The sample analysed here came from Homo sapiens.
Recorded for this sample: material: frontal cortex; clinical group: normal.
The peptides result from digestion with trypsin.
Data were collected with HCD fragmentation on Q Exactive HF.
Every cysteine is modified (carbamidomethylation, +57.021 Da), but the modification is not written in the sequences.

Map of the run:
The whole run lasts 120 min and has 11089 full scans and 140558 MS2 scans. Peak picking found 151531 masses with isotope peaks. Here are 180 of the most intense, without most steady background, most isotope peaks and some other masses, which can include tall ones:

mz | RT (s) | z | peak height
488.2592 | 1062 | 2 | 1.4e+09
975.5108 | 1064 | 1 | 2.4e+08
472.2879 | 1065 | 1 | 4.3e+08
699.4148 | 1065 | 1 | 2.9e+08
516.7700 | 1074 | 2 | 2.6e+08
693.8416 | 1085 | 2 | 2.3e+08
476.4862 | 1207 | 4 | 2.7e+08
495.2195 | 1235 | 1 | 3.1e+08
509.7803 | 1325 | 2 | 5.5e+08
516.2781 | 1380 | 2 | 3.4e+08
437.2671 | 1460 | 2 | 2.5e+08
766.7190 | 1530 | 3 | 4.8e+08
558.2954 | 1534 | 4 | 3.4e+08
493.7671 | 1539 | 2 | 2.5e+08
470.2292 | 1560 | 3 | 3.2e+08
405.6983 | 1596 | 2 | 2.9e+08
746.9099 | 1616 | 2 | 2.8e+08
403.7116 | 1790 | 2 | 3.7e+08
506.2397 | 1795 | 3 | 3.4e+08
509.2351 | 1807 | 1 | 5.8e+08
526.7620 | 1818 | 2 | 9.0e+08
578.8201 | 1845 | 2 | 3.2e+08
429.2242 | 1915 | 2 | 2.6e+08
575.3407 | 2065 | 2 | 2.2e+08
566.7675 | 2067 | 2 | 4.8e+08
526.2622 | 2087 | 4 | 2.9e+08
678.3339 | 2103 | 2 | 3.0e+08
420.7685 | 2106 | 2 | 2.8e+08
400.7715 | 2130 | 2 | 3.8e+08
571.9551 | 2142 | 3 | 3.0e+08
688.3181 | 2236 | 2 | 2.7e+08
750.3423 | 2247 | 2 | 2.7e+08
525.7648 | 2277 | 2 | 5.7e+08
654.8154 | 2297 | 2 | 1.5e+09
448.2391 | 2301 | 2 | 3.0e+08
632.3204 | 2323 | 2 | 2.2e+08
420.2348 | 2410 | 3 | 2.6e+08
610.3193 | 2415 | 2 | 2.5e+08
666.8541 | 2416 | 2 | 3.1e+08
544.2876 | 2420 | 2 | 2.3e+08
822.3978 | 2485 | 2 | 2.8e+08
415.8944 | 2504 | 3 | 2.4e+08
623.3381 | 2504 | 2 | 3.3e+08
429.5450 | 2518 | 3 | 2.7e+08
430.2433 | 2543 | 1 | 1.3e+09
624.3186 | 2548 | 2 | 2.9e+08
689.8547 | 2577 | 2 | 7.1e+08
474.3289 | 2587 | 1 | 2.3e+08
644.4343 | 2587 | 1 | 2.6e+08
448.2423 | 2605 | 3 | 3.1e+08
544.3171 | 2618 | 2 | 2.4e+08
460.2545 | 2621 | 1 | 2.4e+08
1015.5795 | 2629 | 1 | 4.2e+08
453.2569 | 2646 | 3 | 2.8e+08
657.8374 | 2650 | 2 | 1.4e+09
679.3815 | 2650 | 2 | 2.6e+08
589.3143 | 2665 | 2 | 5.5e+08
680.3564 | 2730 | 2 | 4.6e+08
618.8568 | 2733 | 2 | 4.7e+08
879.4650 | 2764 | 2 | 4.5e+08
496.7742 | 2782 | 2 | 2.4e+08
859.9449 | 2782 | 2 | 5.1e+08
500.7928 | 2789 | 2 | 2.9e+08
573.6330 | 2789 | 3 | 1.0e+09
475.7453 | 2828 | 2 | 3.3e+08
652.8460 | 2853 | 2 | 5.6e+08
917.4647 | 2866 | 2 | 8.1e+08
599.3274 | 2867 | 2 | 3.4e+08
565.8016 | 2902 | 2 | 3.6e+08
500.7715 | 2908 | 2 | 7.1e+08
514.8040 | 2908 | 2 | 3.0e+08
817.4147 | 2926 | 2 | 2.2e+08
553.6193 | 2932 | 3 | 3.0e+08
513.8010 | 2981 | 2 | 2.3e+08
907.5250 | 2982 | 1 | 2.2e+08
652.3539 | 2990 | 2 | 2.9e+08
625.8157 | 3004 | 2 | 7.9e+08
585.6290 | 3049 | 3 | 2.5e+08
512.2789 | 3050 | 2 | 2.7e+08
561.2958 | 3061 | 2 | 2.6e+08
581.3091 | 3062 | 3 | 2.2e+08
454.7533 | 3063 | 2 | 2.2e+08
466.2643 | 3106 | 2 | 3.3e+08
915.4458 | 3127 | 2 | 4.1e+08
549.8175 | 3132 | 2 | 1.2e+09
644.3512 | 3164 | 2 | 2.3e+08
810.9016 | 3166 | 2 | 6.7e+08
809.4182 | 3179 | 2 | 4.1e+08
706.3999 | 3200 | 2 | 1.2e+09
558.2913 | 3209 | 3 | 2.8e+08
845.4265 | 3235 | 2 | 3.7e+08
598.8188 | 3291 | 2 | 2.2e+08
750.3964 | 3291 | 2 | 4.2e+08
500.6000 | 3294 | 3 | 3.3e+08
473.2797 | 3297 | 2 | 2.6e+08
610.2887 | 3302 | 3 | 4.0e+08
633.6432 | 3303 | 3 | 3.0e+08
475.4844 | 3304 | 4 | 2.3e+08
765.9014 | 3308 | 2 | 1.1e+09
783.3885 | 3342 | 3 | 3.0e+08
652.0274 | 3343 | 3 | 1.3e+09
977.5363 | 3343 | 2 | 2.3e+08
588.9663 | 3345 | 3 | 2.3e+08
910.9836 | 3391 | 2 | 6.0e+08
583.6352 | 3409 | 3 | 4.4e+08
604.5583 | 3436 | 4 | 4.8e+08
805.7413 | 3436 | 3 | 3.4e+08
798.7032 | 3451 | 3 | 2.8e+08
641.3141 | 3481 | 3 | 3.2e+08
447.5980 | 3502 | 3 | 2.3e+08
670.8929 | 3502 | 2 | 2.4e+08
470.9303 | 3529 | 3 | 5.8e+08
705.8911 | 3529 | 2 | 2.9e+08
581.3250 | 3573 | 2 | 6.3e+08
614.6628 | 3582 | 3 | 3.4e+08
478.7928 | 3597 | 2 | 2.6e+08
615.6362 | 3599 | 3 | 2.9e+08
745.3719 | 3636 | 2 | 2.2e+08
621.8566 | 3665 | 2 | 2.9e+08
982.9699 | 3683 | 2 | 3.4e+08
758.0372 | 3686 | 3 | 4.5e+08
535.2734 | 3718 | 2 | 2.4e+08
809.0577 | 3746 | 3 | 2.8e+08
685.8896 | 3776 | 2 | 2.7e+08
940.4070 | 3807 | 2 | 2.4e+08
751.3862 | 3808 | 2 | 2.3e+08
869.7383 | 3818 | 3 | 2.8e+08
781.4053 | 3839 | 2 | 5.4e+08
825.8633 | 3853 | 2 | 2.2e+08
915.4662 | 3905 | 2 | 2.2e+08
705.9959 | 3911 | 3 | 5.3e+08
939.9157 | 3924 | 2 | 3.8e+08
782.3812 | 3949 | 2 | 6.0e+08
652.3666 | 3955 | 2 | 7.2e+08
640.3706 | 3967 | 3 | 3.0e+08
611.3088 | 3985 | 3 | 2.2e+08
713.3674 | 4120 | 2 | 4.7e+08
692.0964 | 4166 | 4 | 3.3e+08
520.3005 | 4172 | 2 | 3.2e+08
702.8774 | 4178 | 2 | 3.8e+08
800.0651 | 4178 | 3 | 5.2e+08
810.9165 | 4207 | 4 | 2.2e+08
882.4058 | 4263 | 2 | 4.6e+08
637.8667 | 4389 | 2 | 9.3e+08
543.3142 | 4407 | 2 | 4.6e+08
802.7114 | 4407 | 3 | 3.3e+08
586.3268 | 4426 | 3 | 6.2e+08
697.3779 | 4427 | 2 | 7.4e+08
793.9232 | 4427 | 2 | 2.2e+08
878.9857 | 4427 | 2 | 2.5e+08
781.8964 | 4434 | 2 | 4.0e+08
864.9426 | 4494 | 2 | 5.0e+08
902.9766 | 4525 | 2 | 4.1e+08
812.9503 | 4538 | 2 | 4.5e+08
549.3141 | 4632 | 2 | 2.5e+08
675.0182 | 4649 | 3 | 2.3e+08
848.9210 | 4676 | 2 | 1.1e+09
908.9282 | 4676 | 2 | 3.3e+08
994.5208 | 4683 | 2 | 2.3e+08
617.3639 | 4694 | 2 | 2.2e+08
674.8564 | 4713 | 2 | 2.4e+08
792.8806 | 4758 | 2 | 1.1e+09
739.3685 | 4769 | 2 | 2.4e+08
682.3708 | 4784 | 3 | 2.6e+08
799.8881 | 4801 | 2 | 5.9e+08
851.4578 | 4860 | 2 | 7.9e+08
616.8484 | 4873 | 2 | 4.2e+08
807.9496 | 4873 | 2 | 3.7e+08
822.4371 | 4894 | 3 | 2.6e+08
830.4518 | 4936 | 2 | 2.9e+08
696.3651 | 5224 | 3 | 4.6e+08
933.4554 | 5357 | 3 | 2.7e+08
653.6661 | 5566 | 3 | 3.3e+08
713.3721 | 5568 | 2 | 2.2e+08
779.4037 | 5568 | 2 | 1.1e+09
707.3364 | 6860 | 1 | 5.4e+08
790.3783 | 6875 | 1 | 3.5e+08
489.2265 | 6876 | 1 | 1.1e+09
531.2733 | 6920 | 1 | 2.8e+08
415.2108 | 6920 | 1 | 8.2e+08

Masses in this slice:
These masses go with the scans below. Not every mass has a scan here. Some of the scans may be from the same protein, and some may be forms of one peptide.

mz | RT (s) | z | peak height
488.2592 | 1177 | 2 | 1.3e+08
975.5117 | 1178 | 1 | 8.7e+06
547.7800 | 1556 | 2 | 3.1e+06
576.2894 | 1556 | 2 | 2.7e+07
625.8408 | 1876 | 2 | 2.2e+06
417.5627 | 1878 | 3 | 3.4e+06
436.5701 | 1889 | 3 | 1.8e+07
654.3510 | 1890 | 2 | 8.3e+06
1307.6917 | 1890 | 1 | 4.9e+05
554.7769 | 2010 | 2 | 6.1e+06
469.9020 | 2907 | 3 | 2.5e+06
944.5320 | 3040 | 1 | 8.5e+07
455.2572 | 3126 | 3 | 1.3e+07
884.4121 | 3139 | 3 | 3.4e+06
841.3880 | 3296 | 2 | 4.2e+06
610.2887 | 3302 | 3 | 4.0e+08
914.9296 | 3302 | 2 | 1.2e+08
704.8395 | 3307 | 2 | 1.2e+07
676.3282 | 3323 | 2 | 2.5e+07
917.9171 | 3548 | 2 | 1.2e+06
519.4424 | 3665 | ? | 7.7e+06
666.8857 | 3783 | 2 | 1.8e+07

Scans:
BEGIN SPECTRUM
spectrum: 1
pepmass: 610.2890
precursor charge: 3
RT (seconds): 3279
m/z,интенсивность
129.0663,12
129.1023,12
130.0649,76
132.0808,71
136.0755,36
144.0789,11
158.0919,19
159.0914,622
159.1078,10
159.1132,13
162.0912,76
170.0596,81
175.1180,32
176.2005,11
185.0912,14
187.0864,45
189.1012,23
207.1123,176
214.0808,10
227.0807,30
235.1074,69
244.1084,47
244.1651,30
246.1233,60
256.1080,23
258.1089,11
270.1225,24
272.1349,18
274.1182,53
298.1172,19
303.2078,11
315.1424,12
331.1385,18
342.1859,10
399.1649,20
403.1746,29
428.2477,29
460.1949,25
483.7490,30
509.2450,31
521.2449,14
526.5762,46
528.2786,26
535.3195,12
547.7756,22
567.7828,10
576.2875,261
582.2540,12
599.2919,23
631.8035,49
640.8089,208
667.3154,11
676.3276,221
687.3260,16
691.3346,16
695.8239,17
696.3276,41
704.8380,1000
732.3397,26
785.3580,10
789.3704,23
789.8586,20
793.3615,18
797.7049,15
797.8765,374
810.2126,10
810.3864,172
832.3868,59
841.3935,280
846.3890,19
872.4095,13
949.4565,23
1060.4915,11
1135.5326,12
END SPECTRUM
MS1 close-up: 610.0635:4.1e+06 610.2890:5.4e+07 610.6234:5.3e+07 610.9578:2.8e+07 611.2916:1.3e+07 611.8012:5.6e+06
Putative peptide: FSWGAEGQRPGFGYGGR
Match confidence: 99%
Alternatives: none
From: Myelin basic protein (MBP, P02686)
Fragment ions: internal GA 129.0663, imm Y 136.0755, y(1)-NH3 158.0919, imm W 159.0914, y(1) 175.1180, a(2) 207.1123, b(2) 235.1074, internal WG 244.1084, internal SW-CO 246.1233, internal SW-H2O 256.1080, internal GAE 258.1089, y(3)-NH3 272.1349, internal SW 274.1182, internal WGA 315.1424, internal SWG 331.1385, internal GQR 342.1859, b(3)-H2O 403.1746, b(4)-H2O 460.1949, y(9)++ 483.7490, y(5) 509.2450, y(10)++ 547.7756, y(11)++ 576.2875, y(12)-H2O++ 631.8035, y(12)++ 640.8089, y(13)-H2O++ 667.3154, y(13)++ 676.3276, y(14)-NH3++ 696.3276, y(14)++ 704.8380, y(15)-NH3++ 789.3704, y(8)-NH3 793.3615, y(15)++ 797.8765, y(8) 810.3864, y(16)-H2O++ 832.3868, y(16)++ 841.3935, y(9)-NH3 949.4565

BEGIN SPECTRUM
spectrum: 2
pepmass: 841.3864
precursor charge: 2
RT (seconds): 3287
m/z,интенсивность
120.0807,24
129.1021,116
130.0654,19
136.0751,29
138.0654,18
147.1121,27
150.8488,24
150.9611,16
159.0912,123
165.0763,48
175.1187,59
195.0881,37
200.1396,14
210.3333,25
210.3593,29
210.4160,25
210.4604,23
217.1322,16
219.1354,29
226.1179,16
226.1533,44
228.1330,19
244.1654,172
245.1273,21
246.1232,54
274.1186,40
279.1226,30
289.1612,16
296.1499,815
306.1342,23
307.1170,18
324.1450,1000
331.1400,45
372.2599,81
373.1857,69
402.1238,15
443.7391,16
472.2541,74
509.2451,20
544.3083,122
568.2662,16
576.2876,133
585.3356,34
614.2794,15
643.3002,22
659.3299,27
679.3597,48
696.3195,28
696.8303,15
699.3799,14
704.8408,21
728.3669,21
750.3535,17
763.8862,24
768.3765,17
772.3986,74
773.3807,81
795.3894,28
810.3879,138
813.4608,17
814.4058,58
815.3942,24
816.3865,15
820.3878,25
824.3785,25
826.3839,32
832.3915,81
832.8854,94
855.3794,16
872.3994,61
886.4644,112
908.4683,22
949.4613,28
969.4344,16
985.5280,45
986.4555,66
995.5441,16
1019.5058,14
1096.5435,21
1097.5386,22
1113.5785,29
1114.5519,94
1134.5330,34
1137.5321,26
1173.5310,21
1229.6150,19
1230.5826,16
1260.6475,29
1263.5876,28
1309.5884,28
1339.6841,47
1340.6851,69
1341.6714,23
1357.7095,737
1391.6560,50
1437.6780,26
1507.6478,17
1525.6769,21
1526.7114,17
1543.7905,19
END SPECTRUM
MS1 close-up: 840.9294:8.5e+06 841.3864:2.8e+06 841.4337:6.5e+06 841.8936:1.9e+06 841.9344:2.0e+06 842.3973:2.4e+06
Against scan 1, this peptide measures about 147.09 Da lighter. Recurring here: scan 1's y(1), y(5), y(8), y(11)++ and y(14)++.
Putative peptide: SWGAEGQRPGFGYGGR
Match confidence: 90%
Alternatives: none
From: Myelin basic protein (MBP, P02686)
Fragment ions: imm F 120.0807, imm Y 136.0751, imm W 159.0912, y(1) 175.1187, a(2) 246.1232, b(2) 274.1186, y(3) 289.1612, b(3) 331.1400, y(5) 509.2451, y(11)++ 576.2876, y(14)++ 704.8408, y(8) 810.3879, parent-H2O++ 832.3915, parent-NH3++ 832.8854, b(8)-NH3 855.3794, b(8) 872.3994, y(9)-NH3 949.4613, y(11)-NH3 1134.5330, b(11) 1173.5310, y(12)-NH3 1263.5876, y(14)-NH3 1391.6560

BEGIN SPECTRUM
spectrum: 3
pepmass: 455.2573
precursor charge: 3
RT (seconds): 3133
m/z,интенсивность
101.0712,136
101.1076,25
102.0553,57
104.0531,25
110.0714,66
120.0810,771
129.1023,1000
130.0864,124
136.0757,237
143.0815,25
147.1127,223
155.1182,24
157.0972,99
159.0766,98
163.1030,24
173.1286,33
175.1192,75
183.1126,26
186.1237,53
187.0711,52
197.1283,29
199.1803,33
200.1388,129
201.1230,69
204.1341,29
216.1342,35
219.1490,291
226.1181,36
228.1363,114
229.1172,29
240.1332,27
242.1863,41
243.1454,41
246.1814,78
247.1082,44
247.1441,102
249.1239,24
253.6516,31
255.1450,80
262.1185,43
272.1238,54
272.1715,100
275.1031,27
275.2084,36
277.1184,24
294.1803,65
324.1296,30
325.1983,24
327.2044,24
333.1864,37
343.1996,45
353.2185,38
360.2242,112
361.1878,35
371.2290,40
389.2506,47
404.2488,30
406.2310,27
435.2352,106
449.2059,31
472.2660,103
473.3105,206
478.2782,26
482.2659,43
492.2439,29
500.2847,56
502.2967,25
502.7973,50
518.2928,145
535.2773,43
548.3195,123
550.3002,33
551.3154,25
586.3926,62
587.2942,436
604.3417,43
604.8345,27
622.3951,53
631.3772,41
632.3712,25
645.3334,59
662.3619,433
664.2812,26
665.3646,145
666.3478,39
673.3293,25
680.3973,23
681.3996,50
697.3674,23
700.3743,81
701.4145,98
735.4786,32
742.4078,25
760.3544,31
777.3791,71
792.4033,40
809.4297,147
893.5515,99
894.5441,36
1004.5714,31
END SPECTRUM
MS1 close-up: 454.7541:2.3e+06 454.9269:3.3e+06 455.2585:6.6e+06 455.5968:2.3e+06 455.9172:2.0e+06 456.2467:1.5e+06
Putative peptide: GVDAQGTLSKIFK
Match confidence: 99%
Alternatives: none
From: Myelin basic protein (MBP, P02686)
Fragment ions: imm Q 101.0712, imm K 101.1076, imm F 120.0810, a(2) 129.1023, y(1)-NH3 130.0864, y(1) 147.1127, b(2) 157.0972, y(3)++ 204.1341, b(3) 272.1238, y(2) 294.1803, y(9)-H2O++ 502.2967, y(9)-NH3++ 502.7973, y(11)++ 604.3417, y(5) 622.3951, y(6) 735.4786, y(8) 893.5515, y(9)-NH3 1004.5714

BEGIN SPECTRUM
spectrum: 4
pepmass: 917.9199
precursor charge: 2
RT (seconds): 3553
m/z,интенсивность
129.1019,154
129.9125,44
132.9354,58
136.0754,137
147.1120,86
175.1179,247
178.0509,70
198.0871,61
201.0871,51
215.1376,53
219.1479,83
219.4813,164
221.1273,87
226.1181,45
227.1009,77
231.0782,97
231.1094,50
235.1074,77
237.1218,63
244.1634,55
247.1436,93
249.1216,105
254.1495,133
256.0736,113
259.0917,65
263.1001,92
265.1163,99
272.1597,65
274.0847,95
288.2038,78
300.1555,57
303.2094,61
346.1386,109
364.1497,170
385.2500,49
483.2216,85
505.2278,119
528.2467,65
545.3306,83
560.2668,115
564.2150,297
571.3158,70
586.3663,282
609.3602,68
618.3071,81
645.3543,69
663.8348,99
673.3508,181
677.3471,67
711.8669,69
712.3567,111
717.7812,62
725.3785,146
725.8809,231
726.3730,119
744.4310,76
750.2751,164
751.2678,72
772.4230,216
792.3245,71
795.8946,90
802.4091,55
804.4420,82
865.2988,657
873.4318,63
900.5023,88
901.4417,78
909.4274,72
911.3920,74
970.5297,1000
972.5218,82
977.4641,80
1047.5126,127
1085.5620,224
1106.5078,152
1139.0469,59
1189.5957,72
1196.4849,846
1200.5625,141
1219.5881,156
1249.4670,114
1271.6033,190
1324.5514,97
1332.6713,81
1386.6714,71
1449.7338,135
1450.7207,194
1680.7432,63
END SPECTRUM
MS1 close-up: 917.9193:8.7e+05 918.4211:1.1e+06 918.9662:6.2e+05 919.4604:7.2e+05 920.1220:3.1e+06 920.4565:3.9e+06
Putative peptide: M(ox)T(-h2o)AFDADDPATDNALLR
Match confidence: 60%
Alternatives: M(ox)TAFD(-h2o)ADDPATDNALLR (prob. 30%); none of these (prob. 10%)
Same sequence; the site is what is uncertain.
From: Cadherin-13 (CDH13, P55290)
Fragment ions (top candidate): y(1) 175.1179, b(2) 231.0782, y(2) 288.2038, b(5) 564.2150, y(5) 586.3663, b(7) 750.2751, b(8) 865.2988, y(9) 970.5297, y(10) 1085.5620, y(11) 1200.5625, b(12) 1249.4670, y(12) 1271.6033, y(13) 1386.6714

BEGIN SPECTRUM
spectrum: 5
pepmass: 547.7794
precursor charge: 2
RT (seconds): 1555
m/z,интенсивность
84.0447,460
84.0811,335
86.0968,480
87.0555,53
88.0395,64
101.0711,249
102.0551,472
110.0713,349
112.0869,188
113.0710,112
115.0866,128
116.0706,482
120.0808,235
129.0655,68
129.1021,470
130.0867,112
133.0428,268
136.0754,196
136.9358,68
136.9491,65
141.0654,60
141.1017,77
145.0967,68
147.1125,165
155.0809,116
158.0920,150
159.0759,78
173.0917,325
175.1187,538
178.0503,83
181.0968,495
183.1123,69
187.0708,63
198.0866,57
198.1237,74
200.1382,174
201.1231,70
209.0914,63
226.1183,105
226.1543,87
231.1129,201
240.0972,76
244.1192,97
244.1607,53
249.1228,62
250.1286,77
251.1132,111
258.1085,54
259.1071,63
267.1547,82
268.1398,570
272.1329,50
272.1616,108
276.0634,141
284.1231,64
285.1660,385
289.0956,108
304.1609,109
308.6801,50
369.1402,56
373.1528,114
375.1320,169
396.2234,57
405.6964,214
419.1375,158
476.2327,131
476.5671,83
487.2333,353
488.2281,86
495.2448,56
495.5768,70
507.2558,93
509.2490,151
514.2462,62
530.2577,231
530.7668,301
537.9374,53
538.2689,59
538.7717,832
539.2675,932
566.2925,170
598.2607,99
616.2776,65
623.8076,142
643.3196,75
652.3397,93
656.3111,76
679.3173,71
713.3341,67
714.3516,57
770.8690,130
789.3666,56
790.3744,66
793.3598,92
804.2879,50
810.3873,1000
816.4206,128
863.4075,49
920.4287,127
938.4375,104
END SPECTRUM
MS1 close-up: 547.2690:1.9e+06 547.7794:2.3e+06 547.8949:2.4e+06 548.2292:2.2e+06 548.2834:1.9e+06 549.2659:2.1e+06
Against scan 2, this peptide measures about 587.21 Da lighter. Recurring here: scan 2's y(1), y(5) and y(8).
Putative peptide: QRPGFGYGGR
Match confidence: 99%
Alternatives: none
From: Myelin basic protein (MBP, P02686)
Fragment ions: imm Q-NH3 84.0447, a(1) 101.0711, imm R-NH3 112.0869, imm F 120.0808, imm Y 136.0754, y(1)-NH3 158.0920, y(1) 175.1187, b(2)-H2O 267.1547, b(2)-NH3 268.1398, y(3)-NH3 272.1329, b(2) 285.1660, y(8)++ 405.6964, y(5) 509.2490, parent-H2O++ 538.7717, parent-NH3++ 539.2675, b(6) 643.3196, y(6) 656.3111, y(7) 713.3341, b(7)-NH3 789.3666, y(8)-NH3 793.3598, y(8) 810.3873, b(8) 863.4075, b(9) 920.4287

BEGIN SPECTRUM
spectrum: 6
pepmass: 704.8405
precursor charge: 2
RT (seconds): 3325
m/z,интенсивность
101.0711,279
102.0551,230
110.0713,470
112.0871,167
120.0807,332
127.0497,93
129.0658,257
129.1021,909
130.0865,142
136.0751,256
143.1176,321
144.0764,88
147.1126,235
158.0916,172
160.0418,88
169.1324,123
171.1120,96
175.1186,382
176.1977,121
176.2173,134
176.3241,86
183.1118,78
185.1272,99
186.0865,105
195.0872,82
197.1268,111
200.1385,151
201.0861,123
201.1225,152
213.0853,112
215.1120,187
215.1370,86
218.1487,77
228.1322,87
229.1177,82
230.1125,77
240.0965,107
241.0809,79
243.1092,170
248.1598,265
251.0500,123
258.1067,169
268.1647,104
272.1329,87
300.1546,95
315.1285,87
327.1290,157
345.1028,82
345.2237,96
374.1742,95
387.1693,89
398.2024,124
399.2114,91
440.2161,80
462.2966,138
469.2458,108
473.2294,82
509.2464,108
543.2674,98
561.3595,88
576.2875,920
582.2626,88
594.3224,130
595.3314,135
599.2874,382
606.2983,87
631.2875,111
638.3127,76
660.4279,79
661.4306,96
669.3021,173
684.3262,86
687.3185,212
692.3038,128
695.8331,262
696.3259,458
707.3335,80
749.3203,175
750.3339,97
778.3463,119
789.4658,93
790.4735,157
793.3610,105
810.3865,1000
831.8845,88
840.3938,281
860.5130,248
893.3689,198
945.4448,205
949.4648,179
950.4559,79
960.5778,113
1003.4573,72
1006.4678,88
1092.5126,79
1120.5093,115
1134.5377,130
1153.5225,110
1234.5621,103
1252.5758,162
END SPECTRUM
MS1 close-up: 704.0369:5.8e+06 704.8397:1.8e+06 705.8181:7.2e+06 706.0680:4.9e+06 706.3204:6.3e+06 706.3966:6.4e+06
Compared with scan 2, the neutral mass is about 273.09 Da lighter. Recurring here: scan 2's y(1), y(5), y(8) and y(11)++.
Putative peptide: GAEGQRPGFGYGGR
Match confidence: 99%
Alternatives: none
From: Myelin basic protein (MBP, P02686)
Fragment ions: a(2) 101.0711, imm E 102.0551, imm R-NH3 112.0871, imm F 120.0807, b(2) 129.0658, imm Y 136.0751, y(1)-NH3 158.0916, y(1) 175.1186, y(2)-NH3 215.1120, a(3) 230.1125, b(3)-H2O 240.0965, b(3) 258.1067, y(3)-NH3 272.1329, b(4) 315.1285, y(5) 509.2464, y(11)++ 576.2875, b(6)-NH3 582.2626, b(6) 599.2874, parent-H2O++ 695.8331, parent-NH3++ 696.3259, y(8)-NH3 793.3610, y(8) 810.3865, y(9)-NH3 949.4648, a(11) 1092.5126, b(11) 1120.5093, y(11)-NH3 1134.5377, b(13) 1234.5621

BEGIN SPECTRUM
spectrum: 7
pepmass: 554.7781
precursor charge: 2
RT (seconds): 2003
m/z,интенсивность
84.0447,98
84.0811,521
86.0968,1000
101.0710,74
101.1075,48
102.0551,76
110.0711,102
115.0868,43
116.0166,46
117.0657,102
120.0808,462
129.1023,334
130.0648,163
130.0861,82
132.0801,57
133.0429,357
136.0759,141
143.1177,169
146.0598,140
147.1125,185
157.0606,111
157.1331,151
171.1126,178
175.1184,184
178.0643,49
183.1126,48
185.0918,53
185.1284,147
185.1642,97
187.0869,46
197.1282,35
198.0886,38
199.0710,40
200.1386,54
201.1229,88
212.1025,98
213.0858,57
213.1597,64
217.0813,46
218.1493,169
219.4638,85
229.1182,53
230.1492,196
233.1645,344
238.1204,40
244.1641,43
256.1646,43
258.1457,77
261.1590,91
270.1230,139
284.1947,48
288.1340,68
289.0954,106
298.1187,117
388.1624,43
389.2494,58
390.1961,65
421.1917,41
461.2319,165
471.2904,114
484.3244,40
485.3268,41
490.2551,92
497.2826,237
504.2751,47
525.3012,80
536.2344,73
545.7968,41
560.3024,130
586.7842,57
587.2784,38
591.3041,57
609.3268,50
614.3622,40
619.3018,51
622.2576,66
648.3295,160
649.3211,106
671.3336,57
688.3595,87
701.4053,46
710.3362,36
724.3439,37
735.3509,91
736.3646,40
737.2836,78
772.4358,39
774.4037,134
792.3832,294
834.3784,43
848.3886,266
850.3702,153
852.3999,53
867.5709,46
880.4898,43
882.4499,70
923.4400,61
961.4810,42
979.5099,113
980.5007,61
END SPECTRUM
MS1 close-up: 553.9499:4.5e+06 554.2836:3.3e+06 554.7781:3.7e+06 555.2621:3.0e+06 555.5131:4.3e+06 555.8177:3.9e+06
Putative peptide: FLCQVAGDAK
Match confidence: 99%
Alternatives: none
From: Neural cell adhesion molecule 1 (NCAM1, P13591)
Fragment ions: imm Q-NH3 84.0447, imm K-NH3 84.0811, imm L/I 86.0968, imm Q 101.0710, imm K 101.1075, imm F 120.0808, y(1)-H2O 129.1023, y(1)-NH3 130.0861, imm C(cam) 133.0429, y(1) 147.1125, y(2)-H2O 200.1386, y(2)-NH3 201.1229, y(2) 218.1493, a(2) 233.1645, b(2) 261.1590, internal CQV 388.1624, y(4) 390.1961, b(3) 421.1917, y(5) 461.2319, y(6) 560.3024, y(7)-NH3 671.3336, y(7) 688.3595, y(8) 848.3886, y(9) 961.4810

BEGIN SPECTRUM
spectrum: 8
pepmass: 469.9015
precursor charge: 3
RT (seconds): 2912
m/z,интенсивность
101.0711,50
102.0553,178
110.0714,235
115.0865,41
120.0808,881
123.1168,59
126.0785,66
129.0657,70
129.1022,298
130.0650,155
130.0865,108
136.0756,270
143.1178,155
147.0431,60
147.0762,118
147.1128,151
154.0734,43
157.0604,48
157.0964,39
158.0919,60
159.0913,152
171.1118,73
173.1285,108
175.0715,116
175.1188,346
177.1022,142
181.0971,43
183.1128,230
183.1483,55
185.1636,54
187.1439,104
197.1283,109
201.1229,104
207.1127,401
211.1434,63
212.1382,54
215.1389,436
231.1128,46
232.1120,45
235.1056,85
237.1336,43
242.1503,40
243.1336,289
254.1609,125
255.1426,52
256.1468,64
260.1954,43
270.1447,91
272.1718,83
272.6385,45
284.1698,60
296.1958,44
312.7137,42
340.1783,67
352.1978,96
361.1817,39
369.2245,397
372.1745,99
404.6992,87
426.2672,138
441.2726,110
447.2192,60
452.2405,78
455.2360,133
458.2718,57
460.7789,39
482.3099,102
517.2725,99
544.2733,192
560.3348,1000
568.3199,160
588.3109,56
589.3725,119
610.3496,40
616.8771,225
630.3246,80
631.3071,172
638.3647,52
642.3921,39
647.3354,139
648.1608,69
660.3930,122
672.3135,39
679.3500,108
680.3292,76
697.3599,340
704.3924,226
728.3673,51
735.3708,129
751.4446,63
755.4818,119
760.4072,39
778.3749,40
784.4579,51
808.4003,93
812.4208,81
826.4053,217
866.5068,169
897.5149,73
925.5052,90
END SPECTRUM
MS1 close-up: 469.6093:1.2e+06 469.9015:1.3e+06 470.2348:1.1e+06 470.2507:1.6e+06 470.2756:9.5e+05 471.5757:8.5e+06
Putative peptide: KDISWFSPNGEK
Match confidence: 70%
Alternatives: none of these (prob. 30%)
From: Neural cell adhesion molecule 1 (NCAM1, P13591), if the peptide is right
Fragment ions: imm E 102.0553, imm F 120.0808, y(1)-H2O 129.1022, y(1)-NH3 130.0865, y(1) 147.1128, imm W 159.0913, y(5)++ 272.6385, y(4) 447.2192, y(5) 544.2733, b(5) 630.3246, y(6) 631.3071, y(7) 778.3749

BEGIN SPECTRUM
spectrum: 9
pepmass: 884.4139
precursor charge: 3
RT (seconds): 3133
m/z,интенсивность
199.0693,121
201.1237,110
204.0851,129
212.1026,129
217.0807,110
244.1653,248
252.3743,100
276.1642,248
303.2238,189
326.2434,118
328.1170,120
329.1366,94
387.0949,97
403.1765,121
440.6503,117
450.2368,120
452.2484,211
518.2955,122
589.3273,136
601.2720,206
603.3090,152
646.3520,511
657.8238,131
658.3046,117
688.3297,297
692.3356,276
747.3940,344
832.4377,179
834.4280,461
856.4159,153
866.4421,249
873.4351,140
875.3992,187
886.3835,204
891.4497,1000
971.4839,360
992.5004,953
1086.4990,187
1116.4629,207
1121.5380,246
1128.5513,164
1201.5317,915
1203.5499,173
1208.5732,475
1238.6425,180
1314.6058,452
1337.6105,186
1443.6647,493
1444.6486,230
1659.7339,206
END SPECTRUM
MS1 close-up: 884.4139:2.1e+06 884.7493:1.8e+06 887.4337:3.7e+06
Putative peptide: SDISERPSVDDIESETGSTGALETR
Match confidence: 98%
Alternatives: none
From: Phospholipid transfer protein C2CD2L (C2CD2L, O14523)
Fragment ions: internal SE-H2O 199.0693, internal IS 201.1237, internal SE 217.0807, y(2) 276.1642, b(4) 403.1765, y(4) 518.2955, y(5) 589.3273, b(11)++ 601.2720, y(6) 646.3520, b(12)++ 657.8238, b(6) 688.3297, y(7) 747.3940, y(8) 834.4280, y(9)-H2O 873.4351, y(9) 891.4497, b(9) 971.4839, y(10) 992.5004, b(10) 1086.4990, y(11) 1121.5380, b(11) 1201.5317, y(12) 1208.5732, b(12) 1314.6058, y(13) 1337.6105, b(13) 1443.6647, b(15) 1659.7339

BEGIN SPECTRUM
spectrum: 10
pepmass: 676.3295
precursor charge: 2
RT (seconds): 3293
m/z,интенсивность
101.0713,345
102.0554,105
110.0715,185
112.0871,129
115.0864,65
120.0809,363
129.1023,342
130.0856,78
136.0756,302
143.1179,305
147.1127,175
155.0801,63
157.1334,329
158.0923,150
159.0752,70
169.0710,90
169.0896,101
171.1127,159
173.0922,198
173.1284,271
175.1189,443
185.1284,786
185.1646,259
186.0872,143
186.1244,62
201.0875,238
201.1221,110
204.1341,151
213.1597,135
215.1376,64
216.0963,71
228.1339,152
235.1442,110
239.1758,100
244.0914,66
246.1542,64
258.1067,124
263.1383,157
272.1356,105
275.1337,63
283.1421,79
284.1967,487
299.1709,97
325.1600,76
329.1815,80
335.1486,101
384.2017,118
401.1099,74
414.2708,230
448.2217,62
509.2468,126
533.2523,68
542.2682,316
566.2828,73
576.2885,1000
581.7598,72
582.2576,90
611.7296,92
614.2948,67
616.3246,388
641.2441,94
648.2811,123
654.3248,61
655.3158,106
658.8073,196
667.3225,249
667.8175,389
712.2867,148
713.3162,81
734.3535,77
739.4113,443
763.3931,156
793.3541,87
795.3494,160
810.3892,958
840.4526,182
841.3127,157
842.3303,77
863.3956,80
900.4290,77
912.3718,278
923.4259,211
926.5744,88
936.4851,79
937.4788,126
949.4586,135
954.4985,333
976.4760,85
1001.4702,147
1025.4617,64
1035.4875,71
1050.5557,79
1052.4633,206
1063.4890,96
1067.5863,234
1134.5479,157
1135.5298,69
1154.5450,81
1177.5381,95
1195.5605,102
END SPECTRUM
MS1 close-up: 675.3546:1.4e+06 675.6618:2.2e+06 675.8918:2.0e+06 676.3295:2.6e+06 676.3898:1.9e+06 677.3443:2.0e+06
Relative to scan 6, the neutral mass is about 57.02 Da lighter. The peaks in common include that scan's y(1), y(5), y(8) and y(11)++. Shifted by that mass: scan 6's b(3) to 201.0875 (b(2) here), b(4) to 258.1067 (b(3) here), b(6) to 542.2682 (b(5) here), b(11) to 1063.4890 (b(10) here), b(13) to 1177.5381 (b(12) here).
Putative peptide: AEGQRPGFGYGGR
Match confidence: 99%
Alternatives: none
From: Myelin basic protein (MBP, P02686)
Fragment ions: imm Q 101.0713, imm E 102.0554, imm R-NH3 112.0871, imm F 120.0809, imm Y 136.0756, y(1)-NH3 158.0923, a(2) 173.0922, y(1) 175.1189, b(2) 201.0875, b(3) 258.1067, y(3)-NH3 272.1356, y(5) 509.2468, b(5) 542.2682, y(11)++ 576.2885, parent-H2O++ 667.3225, parent-NH3++ 667.8175, y(8) 810.3892, b(9) 900.4290, y(9)-NH3 949.4586, b(10) 1063.4890, y(11)-NH3 1134.5479, b(12) 1177.5381

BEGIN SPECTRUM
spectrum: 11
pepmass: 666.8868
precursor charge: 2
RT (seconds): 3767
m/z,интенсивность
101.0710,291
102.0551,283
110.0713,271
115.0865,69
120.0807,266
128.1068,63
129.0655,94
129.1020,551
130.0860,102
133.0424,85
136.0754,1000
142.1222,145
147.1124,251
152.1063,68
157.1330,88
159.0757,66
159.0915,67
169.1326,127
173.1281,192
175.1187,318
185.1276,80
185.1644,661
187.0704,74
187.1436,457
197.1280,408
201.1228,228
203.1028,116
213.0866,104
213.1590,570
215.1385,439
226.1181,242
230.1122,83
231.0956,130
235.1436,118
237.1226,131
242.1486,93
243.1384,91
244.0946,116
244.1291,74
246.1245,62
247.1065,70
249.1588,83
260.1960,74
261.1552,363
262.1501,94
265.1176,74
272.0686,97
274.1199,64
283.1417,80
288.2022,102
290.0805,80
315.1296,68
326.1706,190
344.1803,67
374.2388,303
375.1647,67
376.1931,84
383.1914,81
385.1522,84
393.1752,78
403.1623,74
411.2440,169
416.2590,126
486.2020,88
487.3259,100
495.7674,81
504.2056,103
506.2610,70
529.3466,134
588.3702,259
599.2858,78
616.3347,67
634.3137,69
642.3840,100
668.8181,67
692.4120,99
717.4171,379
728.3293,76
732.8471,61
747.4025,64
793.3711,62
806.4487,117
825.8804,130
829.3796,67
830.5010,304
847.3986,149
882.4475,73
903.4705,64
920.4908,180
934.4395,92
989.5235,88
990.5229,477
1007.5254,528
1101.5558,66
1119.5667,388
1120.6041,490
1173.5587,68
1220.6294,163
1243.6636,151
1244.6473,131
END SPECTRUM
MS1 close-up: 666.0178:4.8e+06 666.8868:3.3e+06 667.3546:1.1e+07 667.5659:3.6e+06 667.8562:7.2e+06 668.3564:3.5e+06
Putative peptide: IVLSNNYLQIR
Match confidence: 99%
Alternatives: none
From: Neural cell adhesion molecule 1 (NCAM1, P13591)
Fragment ions: imm Q 101.0710, imm Y 136.0754, y(1) 175.1187, a(2) 185.1644, b(2) 213.1590, y(2) 288.2022, y(3) 416.2590, y(4) 529.3466, y(5) 692.4120, y(6) 806.4487, y(7)-NH3 903.4705, y(7) 920.4908, y(8)-H2O 989.5235, y(8) 1007.5254, y(9) 1120.6041

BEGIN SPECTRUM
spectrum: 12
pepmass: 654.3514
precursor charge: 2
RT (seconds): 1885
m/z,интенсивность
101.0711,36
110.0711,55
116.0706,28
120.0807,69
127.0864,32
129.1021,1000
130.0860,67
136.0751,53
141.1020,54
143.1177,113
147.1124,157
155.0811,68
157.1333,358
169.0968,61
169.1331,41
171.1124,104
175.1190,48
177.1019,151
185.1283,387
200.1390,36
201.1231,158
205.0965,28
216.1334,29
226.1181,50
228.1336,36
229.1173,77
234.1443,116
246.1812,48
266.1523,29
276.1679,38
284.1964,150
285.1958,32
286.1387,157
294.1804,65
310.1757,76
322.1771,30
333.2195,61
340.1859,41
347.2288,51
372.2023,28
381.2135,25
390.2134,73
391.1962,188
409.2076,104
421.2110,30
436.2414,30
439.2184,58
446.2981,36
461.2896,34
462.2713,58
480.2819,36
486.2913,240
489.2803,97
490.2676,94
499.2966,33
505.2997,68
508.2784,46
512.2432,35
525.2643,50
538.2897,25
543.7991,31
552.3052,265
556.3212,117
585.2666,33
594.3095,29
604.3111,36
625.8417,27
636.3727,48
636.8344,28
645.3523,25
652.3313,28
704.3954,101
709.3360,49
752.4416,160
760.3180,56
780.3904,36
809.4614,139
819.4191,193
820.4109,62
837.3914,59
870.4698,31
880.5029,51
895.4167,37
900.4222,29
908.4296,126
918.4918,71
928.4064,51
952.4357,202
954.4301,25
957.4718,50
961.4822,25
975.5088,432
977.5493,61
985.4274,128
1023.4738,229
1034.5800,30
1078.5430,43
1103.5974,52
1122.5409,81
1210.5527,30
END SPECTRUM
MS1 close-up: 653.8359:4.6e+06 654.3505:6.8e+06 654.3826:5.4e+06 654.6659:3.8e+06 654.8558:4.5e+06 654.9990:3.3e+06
Putative peptide: GFKGVDAQGTLSK
Match confidence: 99%
Alternatives: none
From: Myelin basic protein (MBP, P02686)
Fragment ions: imm Q 101.0711, imm F 120.0807, y(1)-H2O 129.1021, y(1)-NH3 130.0860, y(1) 147.1124, a(2) 177.1019, b(2) 205.0965, y(2)-H2O 216.1334, y(2) 234.1443, internal VDA 286.1387, y(3) 347.2288, b(4)-H2O 372.2023, b(4) 390.2134, a(5) 461.2896, b(5) 489.2803, y(5) 505.2997, y(11)-NH3++ 543.7991, y(11)++ 552.3052, b(6) 604.3111, y(12)++ 625.8417, parent-H2O++ 645.3523, y(7) 704.3954, y(8) 819.4191, y(9) 918.4918, b(10) 961.4822, y(10) 975.5088, y(11) 1103.5974
Likely also present: SGDRGETGPAGPAGPVGPVGAR/3 at m/z 654.66, with y(1) 175.1190, y(5) 499.2966, y(6) 556.3212, y(8) 752.4416, b(8) 760.3180, y(9) 809.4614, y(10) 880.5029, b(10) 928.4064, y(11) 977.5493, b(11) 985.4274, y(12) 1034.5800

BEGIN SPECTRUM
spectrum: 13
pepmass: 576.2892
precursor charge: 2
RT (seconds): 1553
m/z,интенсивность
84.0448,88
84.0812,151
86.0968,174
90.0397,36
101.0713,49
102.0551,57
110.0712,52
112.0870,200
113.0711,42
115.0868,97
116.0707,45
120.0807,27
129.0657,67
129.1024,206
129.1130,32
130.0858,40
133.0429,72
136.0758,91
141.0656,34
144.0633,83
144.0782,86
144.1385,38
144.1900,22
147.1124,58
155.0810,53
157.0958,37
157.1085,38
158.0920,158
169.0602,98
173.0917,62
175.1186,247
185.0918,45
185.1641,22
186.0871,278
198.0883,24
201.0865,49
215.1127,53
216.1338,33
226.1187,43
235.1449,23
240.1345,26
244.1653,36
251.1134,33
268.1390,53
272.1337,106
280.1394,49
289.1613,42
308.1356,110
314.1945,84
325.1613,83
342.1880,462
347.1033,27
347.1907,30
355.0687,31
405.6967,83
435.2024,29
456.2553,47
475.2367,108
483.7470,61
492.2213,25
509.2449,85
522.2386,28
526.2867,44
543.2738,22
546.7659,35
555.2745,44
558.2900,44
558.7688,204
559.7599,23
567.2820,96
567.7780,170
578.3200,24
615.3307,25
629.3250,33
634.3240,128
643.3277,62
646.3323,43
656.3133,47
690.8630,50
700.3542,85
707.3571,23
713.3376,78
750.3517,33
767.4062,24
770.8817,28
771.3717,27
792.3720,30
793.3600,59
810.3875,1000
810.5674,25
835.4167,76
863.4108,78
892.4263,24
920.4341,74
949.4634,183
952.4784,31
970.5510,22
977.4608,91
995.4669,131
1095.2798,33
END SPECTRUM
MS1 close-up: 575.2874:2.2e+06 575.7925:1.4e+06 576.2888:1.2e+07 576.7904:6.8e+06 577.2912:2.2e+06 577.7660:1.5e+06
Relative to scan 5, the neutral mass is about 57.02 Da heavier. Recurring here: scan 5's y(1), y(5), y(6), y(7), y(8) and y(8)++. Shifted by that mass: that scan's b(2) to 342.1880 (b(3) here), b(6) to 700.3542 (b(7) here), b(8) to 920.4341 (b(9) here), b(9) to 977.4608 (b(10) here).
Putative peptide: GQRPGFGYGGR
Match confidence: 99%
Alternatives: none
From: Myelin basic protein (MBP, P02686)
Fragment ions: imm Q-NH3 84.0448, imm Q 101.0713, imm R-NH3 112.0870, imm F 120.0807, imm R 129.1130, imm Y 136.0758, internal PG 155.0810, y(1)-H2O 157.1085, a(2) 158.0920, b(2)-NH3 169.0602, y(1) 175.1186, b(2) 186.0871, y(2)-NH3 215.1127, y(3)-NH3 272.1337, y(3) 289.1613, a(3) 314.1945, b(3)-NH3 325.1613, b(3) 342.1880, y(8)++ 405.6967, y(4)-NH3 435.2024, y(9)-NH3++ 475.2367, y(9)++ 483.7470, y(5)-NH3 492.2213, y(5) 509.2449, parent-H2O++ 567.2820, parent-NH3++ 567.7780, a(6) 615.3307, b(6) 643.3277, y(6) 656.3133, b(7) 700.3542, y(7) 713.3376, y(8)-NH3 793.3600, y(8) 810.3875, a(8) 835.4167, b(8) 863.4108, b(9) 920.4341, y(9)-NH3 949.4634, b(10) 977.4608

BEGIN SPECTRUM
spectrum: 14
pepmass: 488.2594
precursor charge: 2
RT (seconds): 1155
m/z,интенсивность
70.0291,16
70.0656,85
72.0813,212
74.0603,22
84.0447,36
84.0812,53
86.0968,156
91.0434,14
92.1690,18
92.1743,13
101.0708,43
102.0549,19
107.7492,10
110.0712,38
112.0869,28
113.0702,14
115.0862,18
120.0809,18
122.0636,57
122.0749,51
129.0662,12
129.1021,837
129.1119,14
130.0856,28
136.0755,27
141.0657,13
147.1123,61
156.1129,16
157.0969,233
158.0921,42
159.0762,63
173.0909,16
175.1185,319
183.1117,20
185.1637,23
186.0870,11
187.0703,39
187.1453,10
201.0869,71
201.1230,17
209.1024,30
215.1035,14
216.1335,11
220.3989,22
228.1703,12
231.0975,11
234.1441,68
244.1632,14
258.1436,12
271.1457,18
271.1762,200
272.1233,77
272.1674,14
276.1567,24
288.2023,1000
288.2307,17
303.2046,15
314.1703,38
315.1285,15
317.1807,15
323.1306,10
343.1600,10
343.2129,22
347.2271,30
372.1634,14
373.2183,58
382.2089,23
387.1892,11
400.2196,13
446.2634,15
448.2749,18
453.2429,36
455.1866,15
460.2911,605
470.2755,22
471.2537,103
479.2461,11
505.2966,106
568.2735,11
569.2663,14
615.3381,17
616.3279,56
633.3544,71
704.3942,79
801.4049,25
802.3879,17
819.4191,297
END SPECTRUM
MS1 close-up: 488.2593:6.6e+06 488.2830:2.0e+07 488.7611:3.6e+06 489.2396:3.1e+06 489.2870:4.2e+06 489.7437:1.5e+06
Against scan 12, this peptide measures about 332.18 Da lighter. Recurring here: scan 12's y(1), y(2), y(3), y(5), y(7) and y(8). Moved by the same mass: that scan's b(5) to 157.0969 (b(2) here), b(6) to 272.1233 (b(3) here).
Putative peptide: GVDAQGTLSK
Match confidence: 99%
Alternatives: none
From: Myelin basic protein (MBP, P02686)
Fragment ions: imm V 72.0813, imm T 74.0603, imm Q-NH3 84.0447, imm K-NH3 84.0812, imm L/I 86.0968, imm Q 101.0708, a(2) 129.1021, y(1)-NH3 130.0856, y(1) 147.1123, b(2) 157.0969, y(2)-H2O 216.1335, y(2) 234.1441, b(3) 272.1233, internal DAQ 315.1285, y(6)++ 317.1807, b(4) 343.1600, y(3) 347.2271, internal QGTL 400.2196, y(4) 448.2749, y(5) 505.2966, y(6)-H2O 615.3381, y(6)-NH3 616.3279, y(6) 633.3544, y(7) 704.3942, y(8)-H2O 801.4049, y(8)-NH3 802.3879, y(8) 819.4191

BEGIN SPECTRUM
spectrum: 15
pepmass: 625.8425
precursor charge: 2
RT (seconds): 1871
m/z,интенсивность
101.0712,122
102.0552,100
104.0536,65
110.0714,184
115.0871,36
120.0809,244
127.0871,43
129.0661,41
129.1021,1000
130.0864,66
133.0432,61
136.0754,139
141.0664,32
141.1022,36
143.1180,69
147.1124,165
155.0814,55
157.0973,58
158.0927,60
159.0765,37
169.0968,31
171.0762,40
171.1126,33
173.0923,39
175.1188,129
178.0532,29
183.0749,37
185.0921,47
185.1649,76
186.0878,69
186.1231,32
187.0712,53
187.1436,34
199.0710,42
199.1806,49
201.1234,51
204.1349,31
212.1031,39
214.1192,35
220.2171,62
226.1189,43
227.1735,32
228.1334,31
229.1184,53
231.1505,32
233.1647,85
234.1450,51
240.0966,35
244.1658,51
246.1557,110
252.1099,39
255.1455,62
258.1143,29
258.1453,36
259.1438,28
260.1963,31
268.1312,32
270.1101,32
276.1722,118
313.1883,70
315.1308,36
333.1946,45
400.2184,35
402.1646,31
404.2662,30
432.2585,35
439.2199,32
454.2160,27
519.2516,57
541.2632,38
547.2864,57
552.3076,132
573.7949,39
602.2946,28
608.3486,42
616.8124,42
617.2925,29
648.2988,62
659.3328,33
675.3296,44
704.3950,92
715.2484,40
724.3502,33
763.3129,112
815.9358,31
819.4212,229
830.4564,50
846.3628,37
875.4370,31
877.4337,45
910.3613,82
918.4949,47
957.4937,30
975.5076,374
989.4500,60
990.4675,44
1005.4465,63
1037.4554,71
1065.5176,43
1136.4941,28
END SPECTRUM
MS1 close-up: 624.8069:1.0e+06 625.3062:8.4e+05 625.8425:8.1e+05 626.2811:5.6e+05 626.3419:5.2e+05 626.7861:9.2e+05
Relative to scan 12, the neutral mass is about 57.02 Da lighter. Recurring here: that scan's y(1), y(2), y(7), y(8), y(9), y(10) and y(11)++. Shifted by that mass: that scan's b(4) to 333.1946 (b(3) here), b(5) to 432.2585 (b(4) here), b(6) to 547.2864 (b(5) here).
Putative peptide: FKGVDAQGTLSK
Match confidence: 99%
Alternatives: none
From: Myelin basic protein (MBP, P02686)
Fragment ions: imm Q 101.0712, imm F 120.0809, y(1)-H2O 129.1021, y(1)-NH3 130.0864, y(1) 147.1124, y(2) 234.1450, b(2)-NH3 259.1438, b(2) 276.1722, internal DAQ 315.1308, b(3) 333.1946, internal KGVD 400.2184, a(4) 404.2662, b(4) 432.2585, b(5) 547.2864, y(11)++ 552.3076, y(7) 704.3950, y(8) 819.4212, y(9) 918.4949, y(10)-H2O 957.4937, y(10) 975.5076

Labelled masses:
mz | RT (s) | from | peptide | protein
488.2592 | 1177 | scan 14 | GVDAQGTLSK | MBP
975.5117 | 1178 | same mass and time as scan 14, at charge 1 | GVDAQGTLSK | MBP
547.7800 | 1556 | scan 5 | QRPGFGYGGR | MBP
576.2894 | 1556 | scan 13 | GQRPGFGYGGR | MBP
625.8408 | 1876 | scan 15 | FKGVDAQGTLSK | MBP
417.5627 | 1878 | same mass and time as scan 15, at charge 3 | FKGVDAQGTLSK | MBP
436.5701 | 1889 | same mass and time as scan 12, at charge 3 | GFKGVDAQGTLSK | MBP
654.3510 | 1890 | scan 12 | GFKGVDAQGTLSK | MBP
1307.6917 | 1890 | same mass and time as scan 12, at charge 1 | GFKGVDAQGTLSK | MBP
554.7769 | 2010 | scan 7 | FLCQVAGDAK | NCAM1
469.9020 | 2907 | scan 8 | KDISWFSPNGEK (uncertain) | NCAM1, if the peptide is right
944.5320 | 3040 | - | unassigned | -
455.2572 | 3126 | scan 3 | GVDAQGTLSKIFK | MBP
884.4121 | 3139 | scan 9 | SDISERPSVDDIESETGSTGALETR | C2CD2L
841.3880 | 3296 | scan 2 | SWGAEGQRPGFGYGGR | MBP
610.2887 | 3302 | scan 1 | FSWGAEGQRPGFGYGGR | MBP
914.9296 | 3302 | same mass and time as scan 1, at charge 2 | FSWGAEGQRPGFGYGGR | MBP
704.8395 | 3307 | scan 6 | GAEGQRPGFGYGGR | MBP
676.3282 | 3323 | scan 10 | AEGQRPGFGYGGR | MBP
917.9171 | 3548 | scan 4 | M(ox)T(-h2o)AFDADDPATDNALLR (site uncertain) | CDH13
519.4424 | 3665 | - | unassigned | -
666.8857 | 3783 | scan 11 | IVLSNNYLQIR | NCAM1

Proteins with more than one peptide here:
- Scans 1, 2, 3, 5, 6, 10, 12, 13, 14 and 15: 10 peptides of Myelin basic protein (MBP, P02686). These scans cover residues 248-264 and 274-289 of its 304 residues.
- Scans 7 and 11: 2 peptides of Neural cell adhesion molecule 1 (NCAM1, P13591). These scans cover residues 39-48 and 167-177 of its 858 residues. Scan 8 may belong here too.